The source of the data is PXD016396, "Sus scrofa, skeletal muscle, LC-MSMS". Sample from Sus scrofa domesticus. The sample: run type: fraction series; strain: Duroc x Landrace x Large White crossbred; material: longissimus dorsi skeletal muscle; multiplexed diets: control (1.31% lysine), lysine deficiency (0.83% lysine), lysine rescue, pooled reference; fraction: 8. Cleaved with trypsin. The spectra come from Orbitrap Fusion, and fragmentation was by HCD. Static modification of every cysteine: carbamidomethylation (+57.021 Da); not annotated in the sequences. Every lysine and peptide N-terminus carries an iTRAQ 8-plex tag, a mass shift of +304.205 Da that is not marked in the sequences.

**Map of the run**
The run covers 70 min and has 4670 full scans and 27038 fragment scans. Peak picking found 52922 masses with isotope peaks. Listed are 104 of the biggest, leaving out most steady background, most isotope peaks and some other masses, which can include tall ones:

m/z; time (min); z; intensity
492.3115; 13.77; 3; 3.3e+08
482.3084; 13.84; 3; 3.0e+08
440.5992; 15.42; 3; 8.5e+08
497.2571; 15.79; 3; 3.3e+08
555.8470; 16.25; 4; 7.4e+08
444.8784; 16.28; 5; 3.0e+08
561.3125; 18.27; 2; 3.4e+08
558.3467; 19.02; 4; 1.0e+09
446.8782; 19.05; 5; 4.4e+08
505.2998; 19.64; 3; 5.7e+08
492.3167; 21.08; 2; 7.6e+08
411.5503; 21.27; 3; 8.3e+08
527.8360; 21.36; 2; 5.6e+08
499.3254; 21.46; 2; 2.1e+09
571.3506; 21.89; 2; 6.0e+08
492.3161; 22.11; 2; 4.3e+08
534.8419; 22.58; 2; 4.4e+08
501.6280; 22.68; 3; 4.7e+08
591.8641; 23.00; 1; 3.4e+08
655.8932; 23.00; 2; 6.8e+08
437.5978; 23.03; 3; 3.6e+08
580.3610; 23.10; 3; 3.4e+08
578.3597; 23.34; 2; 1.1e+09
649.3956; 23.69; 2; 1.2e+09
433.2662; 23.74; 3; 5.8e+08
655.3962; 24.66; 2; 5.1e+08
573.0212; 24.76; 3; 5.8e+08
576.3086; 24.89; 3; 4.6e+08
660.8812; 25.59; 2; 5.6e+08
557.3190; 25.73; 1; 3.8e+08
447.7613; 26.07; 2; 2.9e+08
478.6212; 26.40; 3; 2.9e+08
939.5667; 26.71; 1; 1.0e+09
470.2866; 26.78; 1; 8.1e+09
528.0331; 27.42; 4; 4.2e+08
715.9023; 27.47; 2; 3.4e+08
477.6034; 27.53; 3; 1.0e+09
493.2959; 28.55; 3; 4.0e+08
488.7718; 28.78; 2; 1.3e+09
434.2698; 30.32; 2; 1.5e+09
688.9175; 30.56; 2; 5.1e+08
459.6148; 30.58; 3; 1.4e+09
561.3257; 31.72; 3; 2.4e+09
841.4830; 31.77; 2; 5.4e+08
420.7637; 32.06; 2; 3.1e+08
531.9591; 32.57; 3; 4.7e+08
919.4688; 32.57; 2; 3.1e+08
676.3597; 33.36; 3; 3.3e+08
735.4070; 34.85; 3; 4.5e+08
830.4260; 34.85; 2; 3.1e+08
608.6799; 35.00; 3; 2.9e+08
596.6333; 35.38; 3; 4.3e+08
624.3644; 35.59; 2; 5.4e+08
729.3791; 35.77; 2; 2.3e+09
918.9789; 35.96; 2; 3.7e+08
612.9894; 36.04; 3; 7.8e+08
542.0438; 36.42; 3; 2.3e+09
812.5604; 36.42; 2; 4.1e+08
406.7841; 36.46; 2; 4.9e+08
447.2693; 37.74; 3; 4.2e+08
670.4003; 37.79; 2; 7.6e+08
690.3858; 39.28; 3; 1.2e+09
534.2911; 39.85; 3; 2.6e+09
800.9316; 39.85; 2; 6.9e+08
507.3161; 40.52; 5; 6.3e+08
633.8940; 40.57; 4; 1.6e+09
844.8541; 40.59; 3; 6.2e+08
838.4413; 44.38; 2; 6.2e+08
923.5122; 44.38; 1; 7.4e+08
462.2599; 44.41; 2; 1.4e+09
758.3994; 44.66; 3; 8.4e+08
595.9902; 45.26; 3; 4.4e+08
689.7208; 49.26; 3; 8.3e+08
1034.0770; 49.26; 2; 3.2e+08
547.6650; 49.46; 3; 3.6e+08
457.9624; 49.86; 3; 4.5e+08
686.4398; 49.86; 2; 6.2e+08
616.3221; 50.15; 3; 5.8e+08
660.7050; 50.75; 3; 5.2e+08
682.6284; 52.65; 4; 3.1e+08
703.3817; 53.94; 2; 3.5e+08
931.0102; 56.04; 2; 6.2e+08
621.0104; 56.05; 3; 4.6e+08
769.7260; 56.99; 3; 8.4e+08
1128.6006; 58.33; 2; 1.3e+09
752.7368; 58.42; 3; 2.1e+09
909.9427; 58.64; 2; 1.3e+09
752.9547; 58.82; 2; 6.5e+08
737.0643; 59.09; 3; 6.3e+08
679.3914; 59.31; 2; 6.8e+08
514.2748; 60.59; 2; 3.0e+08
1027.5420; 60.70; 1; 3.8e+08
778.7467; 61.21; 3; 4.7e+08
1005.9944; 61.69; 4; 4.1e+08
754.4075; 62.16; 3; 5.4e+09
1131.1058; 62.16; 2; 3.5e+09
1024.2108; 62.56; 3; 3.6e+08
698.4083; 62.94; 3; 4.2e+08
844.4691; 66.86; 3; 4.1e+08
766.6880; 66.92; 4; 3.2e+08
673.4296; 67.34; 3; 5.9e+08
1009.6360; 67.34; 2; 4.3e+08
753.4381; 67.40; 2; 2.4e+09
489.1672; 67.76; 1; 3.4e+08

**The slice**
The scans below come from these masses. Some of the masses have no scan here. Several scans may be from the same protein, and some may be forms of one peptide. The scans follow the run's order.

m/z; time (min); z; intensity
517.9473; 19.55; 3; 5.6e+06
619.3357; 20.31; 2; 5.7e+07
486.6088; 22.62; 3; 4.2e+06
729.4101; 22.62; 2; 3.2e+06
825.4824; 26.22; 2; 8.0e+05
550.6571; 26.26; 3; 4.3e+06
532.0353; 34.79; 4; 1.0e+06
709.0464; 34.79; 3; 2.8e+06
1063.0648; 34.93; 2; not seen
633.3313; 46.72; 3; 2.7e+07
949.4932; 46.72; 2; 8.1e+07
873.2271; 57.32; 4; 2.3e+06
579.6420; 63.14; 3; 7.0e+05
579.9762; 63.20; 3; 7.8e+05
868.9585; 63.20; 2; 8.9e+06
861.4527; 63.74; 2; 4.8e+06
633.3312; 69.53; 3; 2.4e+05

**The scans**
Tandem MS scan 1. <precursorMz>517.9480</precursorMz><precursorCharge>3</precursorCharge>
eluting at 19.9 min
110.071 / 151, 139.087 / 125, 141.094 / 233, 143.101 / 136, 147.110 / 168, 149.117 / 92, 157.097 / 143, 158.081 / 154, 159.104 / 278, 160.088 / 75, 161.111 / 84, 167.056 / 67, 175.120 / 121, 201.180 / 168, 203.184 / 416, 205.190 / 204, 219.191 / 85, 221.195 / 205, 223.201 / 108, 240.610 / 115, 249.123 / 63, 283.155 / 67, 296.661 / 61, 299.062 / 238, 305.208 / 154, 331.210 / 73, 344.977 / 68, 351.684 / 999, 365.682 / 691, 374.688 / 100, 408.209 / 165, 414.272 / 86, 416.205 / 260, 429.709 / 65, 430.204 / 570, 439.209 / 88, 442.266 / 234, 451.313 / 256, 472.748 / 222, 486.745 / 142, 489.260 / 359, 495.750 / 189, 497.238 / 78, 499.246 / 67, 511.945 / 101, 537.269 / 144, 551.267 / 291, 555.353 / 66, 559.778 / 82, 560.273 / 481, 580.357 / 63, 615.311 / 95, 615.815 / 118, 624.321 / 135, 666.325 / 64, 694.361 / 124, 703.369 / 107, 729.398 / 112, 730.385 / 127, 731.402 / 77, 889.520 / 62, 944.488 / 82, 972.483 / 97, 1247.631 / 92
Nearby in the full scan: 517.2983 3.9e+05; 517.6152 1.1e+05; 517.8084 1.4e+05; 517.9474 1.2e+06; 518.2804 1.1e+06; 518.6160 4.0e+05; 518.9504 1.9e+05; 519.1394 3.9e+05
Ranked matches:
1) HIHELEK plus a calcium ion in place of two protons (+37.947 Da), site not determined, 90%
Fragment assignments: 430.204 b(4)(2+) | 551.267 b(6)(2+) | 451.313 y(1) | 442.266 b(1) | 110.071 imm. H | 486.745 b(5)(2+) | 511.945 precursor-H2O(3+) | 972.483 b(5) | 414.272 a(1) | 944.488 a(5) | 499.246 y(5)(2+) | 555.353 b(2) | 580.357 y(2)

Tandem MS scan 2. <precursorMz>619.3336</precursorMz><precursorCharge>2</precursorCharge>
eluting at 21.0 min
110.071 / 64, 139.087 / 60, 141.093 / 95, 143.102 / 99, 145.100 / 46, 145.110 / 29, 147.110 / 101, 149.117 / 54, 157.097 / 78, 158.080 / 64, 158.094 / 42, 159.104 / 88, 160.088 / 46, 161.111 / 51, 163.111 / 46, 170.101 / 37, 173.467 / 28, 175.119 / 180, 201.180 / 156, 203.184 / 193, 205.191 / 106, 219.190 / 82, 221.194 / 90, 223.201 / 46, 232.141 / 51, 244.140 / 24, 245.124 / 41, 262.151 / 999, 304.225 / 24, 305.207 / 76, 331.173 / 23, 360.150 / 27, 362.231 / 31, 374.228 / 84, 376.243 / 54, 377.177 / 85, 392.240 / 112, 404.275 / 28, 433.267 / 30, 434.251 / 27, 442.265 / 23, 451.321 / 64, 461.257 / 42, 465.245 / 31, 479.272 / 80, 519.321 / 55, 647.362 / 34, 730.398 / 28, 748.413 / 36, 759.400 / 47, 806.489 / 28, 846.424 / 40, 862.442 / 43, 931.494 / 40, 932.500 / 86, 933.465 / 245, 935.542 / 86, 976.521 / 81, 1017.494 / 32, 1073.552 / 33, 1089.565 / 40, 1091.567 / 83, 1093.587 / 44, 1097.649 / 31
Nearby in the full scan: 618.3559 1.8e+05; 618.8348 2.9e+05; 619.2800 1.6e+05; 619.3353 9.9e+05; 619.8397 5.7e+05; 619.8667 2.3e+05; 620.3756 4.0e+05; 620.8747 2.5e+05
Ranked matches: unassigned

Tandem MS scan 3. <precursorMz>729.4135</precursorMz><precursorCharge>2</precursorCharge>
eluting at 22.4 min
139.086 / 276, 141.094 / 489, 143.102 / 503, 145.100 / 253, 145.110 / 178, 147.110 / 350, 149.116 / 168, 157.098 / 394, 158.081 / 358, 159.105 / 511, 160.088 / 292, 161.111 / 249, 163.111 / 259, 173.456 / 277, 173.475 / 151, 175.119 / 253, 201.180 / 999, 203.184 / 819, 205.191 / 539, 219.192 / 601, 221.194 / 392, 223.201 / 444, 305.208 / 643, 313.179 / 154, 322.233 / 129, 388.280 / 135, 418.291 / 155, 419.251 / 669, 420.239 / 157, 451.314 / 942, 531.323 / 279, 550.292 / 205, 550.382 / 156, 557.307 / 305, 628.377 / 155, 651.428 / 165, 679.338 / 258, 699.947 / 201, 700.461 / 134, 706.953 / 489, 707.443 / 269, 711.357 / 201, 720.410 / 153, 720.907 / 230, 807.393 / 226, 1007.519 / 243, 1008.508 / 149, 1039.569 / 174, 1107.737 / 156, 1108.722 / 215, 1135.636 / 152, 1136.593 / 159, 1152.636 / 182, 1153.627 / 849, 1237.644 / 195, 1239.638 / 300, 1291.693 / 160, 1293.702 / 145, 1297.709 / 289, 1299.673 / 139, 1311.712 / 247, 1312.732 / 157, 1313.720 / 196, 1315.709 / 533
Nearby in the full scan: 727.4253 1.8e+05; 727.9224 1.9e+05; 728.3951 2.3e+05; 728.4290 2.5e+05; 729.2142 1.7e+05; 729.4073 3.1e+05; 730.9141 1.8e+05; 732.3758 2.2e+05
Ranked matches:
1) NMEQTVK, 99%
Fragment assignments: 451.314 y(1) | 419.251 b(1) | 679.338 b(3) | 1007.519 b(6) | 720.907 precursor-NH3(2+) | 807.393 b(4) | 550.292 b(2) | 1039.569 y(6) | 651.428 y(3) | 550.382 y(2) | 720.410 precursor-H2O(2+)

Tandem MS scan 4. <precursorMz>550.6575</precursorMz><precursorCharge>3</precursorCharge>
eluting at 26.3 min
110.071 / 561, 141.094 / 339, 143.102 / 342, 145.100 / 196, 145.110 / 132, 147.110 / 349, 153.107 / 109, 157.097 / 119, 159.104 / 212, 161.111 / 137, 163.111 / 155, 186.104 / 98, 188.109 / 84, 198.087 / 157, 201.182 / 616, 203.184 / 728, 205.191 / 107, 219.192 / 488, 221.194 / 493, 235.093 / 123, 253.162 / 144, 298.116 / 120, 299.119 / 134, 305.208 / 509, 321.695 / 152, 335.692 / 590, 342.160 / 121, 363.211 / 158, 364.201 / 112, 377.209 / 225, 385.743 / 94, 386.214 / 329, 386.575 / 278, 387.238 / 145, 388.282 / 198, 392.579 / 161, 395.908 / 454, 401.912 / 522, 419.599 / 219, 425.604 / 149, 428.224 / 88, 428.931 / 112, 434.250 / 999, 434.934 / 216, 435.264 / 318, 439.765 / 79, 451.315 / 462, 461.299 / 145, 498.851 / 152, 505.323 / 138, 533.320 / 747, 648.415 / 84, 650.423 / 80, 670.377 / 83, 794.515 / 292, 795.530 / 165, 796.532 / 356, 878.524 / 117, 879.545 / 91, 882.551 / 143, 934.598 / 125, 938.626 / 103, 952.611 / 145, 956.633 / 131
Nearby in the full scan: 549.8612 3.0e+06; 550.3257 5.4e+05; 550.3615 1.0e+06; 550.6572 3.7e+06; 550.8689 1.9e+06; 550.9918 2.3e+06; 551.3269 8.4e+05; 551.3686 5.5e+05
Ranked matches:
1) EVHTKVISE, 95%
Fragment assignments: 434.250 b(1) | 533.320 b(2) | 335.692 b(3)(2+) | 110.071 imm. H | 305.208 whole tag | 386.214 b(4)(2+) | 377.209 b(4)-H2O(2+) | 505.323 a(2) | 235.093 y(2) | 879.545 y(5) | 670.377 b(3)

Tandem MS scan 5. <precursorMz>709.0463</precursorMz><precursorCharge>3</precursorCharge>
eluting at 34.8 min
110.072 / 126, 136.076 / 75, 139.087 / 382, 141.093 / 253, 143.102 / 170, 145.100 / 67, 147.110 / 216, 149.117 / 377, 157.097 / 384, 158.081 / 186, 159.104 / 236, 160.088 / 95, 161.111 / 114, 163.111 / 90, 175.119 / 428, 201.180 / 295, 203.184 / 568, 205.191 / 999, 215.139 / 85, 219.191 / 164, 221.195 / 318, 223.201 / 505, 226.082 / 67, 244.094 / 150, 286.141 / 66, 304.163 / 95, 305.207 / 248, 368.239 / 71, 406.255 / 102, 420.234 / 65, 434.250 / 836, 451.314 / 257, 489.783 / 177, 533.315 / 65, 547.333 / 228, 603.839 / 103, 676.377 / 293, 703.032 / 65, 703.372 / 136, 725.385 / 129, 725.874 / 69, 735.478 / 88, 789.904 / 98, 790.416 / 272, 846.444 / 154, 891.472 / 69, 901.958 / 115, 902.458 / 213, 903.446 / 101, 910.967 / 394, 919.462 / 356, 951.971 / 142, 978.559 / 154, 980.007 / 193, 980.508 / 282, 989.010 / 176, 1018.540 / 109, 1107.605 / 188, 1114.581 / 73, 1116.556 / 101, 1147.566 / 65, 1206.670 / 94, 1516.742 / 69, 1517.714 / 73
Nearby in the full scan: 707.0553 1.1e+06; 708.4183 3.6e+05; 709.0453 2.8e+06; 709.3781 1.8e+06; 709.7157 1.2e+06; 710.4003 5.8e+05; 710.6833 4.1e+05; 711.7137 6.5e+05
Ranked matches:
1) ELENEVENEQKR, 99%
Fragment assignments: 434.250 b(1) | 175.119 y(1) | 919.462 b(5) | 676.377 b(3) | 790.416 b(4) | 547.333 b(2) | 902.458 b(5)-NH3 | 1107.605 y(6) | 489.783 y(5)(2+) | 978.559 y(5) | 846.444 y(11)(2+) | 703.372 precursor-NH3(3+) | 725.385 y(9)(2+) | 1018.540 b(6) | 603.839 y(7)(2+) | 406.255 a(1) | 789.904 y(10)(2+) | 1206.670 y(7) | 735.478 y(3) | 368.239 y(3)(2+) | 891.472 a(5) | 703.032 precursor-H2O(3+) | 1147.566 b(7)

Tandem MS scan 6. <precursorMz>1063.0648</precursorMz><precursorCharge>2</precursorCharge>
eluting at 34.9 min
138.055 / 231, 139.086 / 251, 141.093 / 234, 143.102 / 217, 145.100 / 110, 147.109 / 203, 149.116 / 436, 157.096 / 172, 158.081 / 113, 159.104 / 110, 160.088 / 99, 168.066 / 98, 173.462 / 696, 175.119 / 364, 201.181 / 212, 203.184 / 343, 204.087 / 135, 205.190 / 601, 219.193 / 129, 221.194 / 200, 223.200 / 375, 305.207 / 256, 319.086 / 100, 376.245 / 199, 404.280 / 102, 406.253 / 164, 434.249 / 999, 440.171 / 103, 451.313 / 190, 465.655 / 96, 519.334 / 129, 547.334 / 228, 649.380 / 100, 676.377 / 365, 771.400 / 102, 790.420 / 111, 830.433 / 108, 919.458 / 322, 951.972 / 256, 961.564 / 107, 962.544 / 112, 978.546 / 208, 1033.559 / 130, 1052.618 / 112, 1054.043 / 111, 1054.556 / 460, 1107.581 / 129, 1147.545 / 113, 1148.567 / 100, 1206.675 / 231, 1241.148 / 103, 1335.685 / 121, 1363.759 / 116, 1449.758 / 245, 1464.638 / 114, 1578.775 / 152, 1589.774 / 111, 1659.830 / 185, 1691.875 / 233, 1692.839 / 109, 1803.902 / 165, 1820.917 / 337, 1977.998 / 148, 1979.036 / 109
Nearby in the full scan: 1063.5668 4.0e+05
The same neutral mass as scan 5, in a different charge state and at about the same time. Shared peaks include that scan's b(2), b(3), b(4), b(5), y(1), y(5), y(6) and y(7).
Ranked matches:
1) ELENEVENEQKR, 99%
Fragment assignments: 434.249 b(1) | 1054.556 precursor-NH3(2+) | 676.377 b(3) | 175.119 y(1) | 919.458 b(5) | 1449.758 y(9) | 1691.875 y(11) | 1206.675 y(7) | 547.334 b(2) | 978.546 y(5) | 406.253 a(1) | 1578.775 y(10) | 519.334 a(2) | 1107.581 y(6) | 1335.685 y(8) | 790.420 b(4) | 1054.043 precursor-H2O(2+)

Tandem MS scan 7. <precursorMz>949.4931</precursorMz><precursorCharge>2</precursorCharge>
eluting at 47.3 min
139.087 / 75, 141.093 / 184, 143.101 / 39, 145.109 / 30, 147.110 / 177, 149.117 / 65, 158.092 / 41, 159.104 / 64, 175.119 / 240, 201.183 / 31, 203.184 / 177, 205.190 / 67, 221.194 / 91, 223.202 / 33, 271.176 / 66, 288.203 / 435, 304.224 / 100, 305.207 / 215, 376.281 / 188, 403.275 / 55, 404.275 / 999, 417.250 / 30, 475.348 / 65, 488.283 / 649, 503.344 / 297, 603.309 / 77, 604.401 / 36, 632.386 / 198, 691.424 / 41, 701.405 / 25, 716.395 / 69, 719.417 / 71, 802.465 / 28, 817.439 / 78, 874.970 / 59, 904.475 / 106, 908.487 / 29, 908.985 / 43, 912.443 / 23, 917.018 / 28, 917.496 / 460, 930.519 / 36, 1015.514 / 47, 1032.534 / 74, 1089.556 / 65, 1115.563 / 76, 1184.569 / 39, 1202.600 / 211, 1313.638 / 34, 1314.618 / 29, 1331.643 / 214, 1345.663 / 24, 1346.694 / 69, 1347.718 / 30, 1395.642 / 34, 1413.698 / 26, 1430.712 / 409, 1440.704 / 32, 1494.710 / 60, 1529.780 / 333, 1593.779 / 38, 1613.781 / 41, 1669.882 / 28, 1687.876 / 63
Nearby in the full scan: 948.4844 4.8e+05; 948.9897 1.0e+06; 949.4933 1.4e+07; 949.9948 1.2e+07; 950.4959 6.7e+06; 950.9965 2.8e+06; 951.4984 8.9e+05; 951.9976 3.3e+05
Ranked matches:
1) VVESM[Oxidation]QSTLDAEIR, 99%
Fragment assignments: 404.275 b(1) | 488.283 y(4) | 917.496 precursor-CH4SO(2+) | 288.203 y(2) | 1430.712 y(13)-CH4SO | 503.344 b(2) | 175.119 y(1) | 1331.643 y(12)-CH4SO | 1202.600 y(11)-CH4SO | 632.386 b(3) | 376.281 a(1) | 904.475 y(8) | 817.439 y(7) | 603.309 y(5) | 1115.563 y(10)-CH4SO | 1032.534 y(9) | 719.417 b(4) | 716.395 y(6) | 271.176 y(2)-NH3 | 475.348 a(2) | 1494.710 y(13) | 1015.514 y(9)-NH3 | 158.092 y(1)-NH3 | 1593.779 b(12)-NH3 | 604.401 a(3) | 930.519 b(6)-CH4SO | 1395.642 y(12) | 417.250 y(3) | 802.465 b(5)-CH4SO | 701.405 b(4)-H2O

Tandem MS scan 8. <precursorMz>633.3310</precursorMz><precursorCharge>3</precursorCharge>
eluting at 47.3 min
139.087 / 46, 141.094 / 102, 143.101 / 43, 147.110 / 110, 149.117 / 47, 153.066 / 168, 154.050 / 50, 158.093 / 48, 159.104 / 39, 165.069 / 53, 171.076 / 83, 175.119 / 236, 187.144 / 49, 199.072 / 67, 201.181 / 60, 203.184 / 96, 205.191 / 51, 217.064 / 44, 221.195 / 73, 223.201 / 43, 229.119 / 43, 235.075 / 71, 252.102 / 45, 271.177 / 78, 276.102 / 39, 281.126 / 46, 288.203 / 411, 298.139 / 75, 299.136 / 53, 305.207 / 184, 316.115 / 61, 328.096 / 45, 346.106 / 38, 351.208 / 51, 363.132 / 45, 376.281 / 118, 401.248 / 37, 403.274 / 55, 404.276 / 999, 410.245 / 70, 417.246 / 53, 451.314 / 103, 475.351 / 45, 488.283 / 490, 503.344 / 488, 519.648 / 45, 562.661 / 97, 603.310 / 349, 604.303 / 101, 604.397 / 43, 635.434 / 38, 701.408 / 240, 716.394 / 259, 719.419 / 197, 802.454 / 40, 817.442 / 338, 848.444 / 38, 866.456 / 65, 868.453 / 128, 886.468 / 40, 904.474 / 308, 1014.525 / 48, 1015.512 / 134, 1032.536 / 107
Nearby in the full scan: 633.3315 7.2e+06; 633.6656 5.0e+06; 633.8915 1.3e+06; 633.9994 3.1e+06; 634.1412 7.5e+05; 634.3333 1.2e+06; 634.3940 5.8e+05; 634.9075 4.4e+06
Same neutral mass as scan 7, in a different charge state and at about the same time. The peaks in common include scan 7's y(2), y(3), y(4), y(5), y(6), y(7), y(8) and y(9).
Ranked matches:
1) VVESM[Oxidation]QSTLDAEIR, 99%
Fragment assignments: 488.283 y(4) | 503.344 b(2) | 288.203 y(2) | 603.310 y(5) | 817.442 y(7) | 904.474 y(8) | 716.394 y(6) | 701.408 b(4)-H2O | 175.119 y(1) | 719.419 b(4) | 1015.512 y(9)-NH3 | 1032.536 y(9) | 271.177 y(2)-NH3 | 235.075 int. SM[Oxidation] | 866.456 b(5) | 316.115 int. DAE | 417.246 y(3) | 158.093 y(1)-NH3 | 1014.525 y(9)-H2O | 475.351 a(2) | 363.132 int. SM[Oxidation]Q | 217.064 int. SM[Oxidation]-H2O | 604.397 a(3) | 229.119 int. VE | 886.468 y(8)-H2O | 276.102 int. M[Oxidation]Q | 848.444 b(5)-H2O

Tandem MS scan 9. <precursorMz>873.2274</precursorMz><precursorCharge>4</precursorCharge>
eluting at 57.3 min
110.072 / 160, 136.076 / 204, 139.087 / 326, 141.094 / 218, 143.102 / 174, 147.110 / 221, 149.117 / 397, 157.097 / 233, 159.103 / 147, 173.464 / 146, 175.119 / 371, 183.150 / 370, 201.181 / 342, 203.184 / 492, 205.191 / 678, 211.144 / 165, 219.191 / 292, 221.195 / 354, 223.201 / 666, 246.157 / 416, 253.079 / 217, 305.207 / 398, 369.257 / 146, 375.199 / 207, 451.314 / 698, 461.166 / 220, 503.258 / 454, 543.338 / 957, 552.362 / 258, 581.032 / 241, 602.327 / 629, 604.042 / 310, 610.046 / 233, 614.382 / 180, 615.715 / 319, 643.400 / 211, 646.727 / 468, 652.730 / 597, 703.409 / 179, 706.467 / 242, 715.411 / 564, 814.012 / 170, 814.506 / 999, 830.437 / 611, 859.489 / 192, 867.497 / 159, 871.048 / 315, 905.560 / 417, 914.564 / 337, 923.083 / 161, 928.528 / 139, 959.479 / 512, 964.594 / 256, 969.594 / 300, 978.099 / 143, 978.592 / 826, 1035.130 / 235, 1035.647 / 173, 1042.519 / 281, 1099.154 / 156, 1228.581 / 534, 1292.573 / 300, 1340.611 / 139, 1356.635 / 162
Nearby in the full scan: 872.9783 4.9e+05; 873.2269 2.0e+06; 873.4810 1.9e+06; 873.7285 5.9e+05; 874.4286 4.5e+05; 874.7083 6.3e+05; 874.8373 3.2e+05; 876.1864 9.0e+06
Ranked matches:
1) KKLETDISQIQGEM[Oxidation]EDIVQEAR as its M+1 isotope, 98%
Fragment assignments: 814.506 b(6)(2+) | 543.338 b(6)(3+) | 978.592 b(9)(2+) | 602.327 y(5) | 830.437 y(7) | 652.730 b(9)(3+) | 715.411 y(6) | 1228.581 y(11)-CH4SO | 959.479 y(8) | 503.258 y(4) | 905.560 b(8)-H2O(2+) | 246.157 y(2) | 175.119 y(1) | 914.564 b(8)(2+) | 871.048 b(7)(2+) | 969.594 b(9)-H2O(2+) | 1292.573 y(11) | 706.467 b(4)(2+) | 581.032 b(7)(3+) | 1035.130 b(10)(2+) | 610.046 b(8)(3+) | 375.199 y(3) | 1356.635 y(12)-CH4SO | 1099.154 b(11)(2+) | 369.257 b(1)(2+)

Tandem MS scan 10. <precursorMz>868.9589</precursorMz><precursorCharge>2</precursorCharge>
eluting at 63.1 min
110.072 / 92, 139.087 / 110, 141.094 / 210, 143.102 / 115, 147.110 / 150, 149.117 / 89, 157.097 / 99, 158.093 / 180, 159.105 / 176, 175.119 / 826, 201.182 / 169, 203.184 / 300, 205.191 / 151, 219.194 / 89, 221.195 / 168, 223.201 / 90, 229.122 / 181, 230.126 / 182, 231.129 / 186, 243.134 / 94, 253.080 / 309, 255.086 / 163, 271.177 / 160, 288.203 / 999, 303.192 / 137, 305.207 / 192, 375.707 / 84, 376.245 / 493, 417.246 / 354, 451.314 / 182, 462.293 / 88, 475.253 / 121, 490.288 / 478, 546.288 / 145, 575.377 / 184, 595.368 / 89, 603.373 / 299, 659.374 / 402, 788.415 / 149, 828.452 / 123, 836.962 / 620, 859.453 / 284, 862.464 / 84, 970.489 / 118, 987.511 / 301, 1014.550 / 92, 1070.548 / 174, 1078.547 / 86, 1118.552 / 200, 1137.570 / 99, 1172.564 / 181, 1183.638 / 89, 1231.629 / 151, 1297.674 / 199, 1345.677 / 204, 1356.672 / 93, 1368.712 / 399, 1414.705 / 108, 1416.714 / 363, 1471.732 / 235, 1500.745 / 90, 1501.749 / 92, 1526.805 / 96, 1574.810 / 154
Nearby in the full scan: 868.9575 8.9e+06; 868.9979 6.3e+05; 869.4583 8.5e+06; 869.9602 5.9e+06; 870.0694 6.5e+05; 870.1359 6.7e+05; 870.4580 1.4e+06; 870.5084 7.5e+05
Ranked matches:
1) ANLM[Oxidation]QAEIEELR, 99%
Fragment assignments: 288.203 y(2) | 175.119 y(1) | 836.962 precursor-CH4SO(2+) | 376.245 b(1) | 490.288 b(2) | 659.374 y(5) | 417.246 y(3) | 987.511 y(8) | 603.373 b(3) | 859.453 y(7) | 1297.674 y(11)-CH4SO | 575.377 a(3) | 158.093 y(1)-NH3 | 1070.548 y(9)-CH4SO | 271.177 y(2)-NH3 | 788.415 y(6) | 546.288 y(4) | 970.489 y(8)-NH3 | 243.134 int. EI | 1014.550 b(7)-CH4SO | 1183.638 y(10)-CH4SO | 462.293 a(2) | 1078.547 b(7)

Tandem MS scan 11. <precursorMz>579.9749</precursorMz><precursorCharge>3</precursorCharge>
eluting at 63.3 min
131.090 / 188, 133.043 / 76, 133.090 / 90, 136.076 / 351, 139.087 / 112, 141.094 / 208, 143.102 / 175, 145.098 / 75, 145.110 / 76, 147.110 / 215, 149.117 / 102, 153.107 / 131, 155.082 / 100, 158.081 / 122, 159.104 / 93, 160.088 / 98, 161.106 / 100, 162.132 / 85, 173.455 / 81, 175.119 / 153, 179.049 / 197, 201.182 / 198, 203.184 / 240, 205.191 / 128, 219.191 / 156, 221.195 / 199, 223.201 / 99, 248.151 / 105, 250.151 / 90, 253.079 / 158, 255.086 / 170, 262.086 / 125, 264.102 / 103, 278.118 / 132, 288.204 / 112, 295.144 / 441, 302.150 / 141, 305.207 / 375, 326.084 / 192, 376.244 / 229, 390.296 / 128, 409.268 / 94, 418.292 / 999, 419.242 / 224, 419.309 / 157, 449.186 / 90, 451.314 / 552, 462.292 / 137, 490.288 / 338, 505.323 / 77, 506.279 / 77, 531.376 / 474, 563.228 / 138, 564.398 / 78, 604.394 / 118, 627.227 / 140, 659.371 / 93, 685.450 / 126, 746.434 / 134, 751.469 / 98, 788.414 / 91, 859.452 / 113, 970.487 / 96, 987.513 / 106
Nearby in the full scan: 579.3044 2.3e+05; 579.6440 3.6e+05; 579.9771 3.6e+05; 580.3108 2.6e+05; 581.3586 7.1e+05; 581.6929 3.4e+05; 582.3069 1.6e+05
Ranked matches:
1) ANLM[Oxidation]QAEIEELR as its M+1 isotope, 90%
Fragment assignments: 490.288 b(2) | 376.244 b(1) | 175.119 y(1) | 462.292 a(2) | 859.452 y(7) | 288.204 y(2) | 987.513 y(8) | 970.487 y(8)-NH3 | 659.371 y(5) | 788.414 y(6)

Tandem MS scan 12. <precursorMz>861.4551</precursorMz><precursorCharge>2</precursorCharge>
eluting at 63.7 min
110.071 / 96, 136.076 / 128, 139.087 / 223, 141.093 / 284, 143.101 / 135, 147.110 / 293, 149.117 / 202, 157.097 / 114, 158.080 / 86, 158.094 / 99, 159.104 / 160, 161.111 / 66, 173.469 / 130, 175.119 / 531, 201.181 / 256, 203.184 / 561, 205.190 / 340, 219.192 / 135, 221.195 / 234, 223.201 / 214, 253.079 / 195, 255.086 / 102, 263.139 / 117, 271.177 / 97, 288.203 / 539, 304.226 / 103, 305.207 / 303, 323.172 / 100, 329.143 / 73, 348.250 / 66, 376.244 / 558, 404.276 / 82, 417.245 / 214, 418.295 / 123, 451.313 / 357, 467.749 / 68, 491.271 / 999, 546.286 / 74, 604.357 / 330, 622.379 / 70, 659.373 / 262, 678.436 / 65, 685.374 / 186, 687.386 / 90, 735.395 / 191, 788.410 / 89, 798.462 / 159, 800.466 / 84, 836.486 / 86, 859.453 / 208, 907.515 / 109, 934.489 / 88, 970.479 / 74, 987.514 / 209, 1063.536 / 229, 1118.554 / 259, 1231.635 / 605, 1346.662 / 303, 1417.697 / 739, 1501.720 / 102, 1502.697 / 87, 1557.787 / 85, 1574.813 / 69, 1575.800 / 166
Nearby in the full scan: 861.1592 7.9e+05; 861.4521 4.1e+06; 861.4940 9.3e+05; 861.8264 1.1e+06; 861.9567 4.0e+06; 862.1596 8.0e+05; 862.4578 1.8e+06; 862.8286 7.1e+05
Against scan 10, this peptide measures about 15.01 Da lighter. Recurring here: that scan's y(1), y(2), y(3), y(4), y(5), y(6), y(7) and y(8). Shifted by that mass: that scan's b(7) to 1063.536.
Ranked matches:
1) AN[Deamidated]LMQAEIEELR, 99%
Fragment assignments: 491.271 b(2) | 1417.697 b(10)-NH3 | 1231.635 y(10) | 376.244 b(1) | 288.203 y(2) | 175.119 y(1) | 604.357 b(3) | 1346.662 y(11) | 659.373 y(5) | 1118.554 y(9) | 1063.536 b(7) | 417.245 y(3) | 987.514 y(8) | 859.453 y(7) | 735.395 b(4) | 158.094 y(1)-NH3 | 271.177 y(2)-NH3 | 788.410 y(6) | 934.489 b(6) | 546.286 y(4) | 970.479 y(8)-NH3 | 329.143 int. QAE | 348.250 a(1)

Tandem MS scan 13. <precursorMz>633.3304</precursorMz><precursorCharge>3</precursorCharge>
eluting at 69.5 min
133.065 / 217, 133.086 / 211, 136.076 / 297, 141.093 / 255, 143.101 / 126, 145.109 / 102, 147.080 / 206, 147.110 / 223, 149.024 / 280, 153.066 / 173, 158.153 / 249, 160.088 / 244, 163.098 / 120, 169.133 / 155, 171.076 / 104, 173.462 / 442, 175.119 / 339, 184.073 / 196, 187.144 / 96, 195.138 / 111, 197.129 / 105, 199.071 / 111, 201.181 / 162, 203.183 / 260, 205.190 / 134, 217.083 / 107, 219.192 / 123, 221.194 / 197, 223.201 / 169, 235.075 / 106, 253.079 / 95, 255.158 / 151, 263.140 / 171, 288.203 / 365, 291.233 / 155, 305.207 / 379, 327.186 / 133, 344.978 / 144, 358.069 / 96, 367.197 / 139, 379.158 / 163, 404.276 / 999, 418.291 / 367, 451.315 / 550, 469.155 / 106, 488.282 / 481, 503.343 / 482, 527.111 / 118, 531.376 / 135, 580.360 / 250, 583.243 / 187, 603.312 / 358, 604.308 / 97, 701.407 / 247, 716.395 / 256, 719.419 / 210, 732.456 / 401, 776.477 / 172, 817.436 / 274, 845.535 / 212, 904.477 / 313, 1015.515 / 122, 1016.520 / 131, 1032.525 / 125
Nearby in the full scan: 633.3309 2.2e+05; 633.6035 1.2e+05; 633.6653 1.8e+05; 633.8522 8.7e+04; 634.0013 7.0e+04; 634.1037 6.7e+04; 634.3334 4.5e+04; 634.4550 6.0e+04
The same precursor as scan 8, but 22 min later. Recurring here: that scan's y(1), y(2), y(4), y(5), y(6), y(7), y(8) and y(9).
Ranked matches:
1) VVESM[Oxidation]QSTLDAEIR, 99%
Fragment assignments: 404.276 b(1) | 503.343 b(2) | 488.282 y(4) | 288.203 y(2) | 603.312 y(5) | 175.119 y(1) | 904.477 y(8) | 817.436 y(7) | 716.395 y(6) | 701.407 b(4)-H2O | 719.419 b(4) | 1016.520 y(9)-NH3 isotope | 1032.525 y(9) | 1015.515 y(9)-NH3

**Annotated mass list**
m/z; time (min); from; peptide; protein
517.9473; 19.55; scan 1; HIHELEK and a calcium ion in place of two protons (+37.947 Da), position not fixed by the fragments; MYH4
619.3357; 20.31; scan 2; no label; -
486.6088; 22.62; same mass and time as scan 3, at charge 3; NMEQTVK; MYH4 (or a close relative)
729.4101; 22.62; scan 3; NMEQTVK; MYH4 (or a close relative)
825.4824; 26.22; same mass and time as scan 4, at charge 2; EVHTKVISE; MYH4 (or a close relative)
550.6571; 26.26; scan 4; EVHTKVISE; MYH4 (or a close relative)
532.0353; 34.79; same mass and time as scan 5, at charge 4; ELENEVENEQKR; MYH4
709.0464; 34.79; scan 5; ELENEVENEQKR; MYH4
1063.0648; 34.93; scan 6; ELENEVENEQKR; MYH4
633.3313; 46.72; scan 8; VVESM[Oxidation]QSTLDAEIR; MYH4
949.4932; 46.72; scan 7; VVESM[Oxidation]QSTLDAEIR; MYH4
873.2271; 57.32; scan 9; KKLETDISQIQGEM[Oxidation]EDIVQEAR as its M+1 isotope; MYH4
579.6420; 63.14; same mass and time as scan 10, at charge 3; ANLM[Oxidation]QAEIEELR; MYH4
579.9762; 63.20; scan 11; ANLM[Oxidation]QAEIEELR as its M+1 isotope; MYH4
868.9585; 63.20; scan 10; ANLM[Oxidation]QAEIEELR; MYH4
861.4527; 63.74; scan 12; AN[Deamidated]LMQAEIEELR; MYH4
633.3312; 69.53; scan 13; VVESM[Oxidation]QSTLDAEIR; MYH4

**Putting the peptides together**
- Scans 1, 3, 4, 5, 6, 7, 8, 9, 10, 11, 12 and 13: 7 peptides of Myosin-4 (MYH4, Q9TV62). These scans cover residues 1524-1530, 1595-1608, 1680-1691, 1730-1751, 1787-1793, 1823-1834 and 1928-1936 of its 1937 residues. 2 of the peptides could also come from a close relative.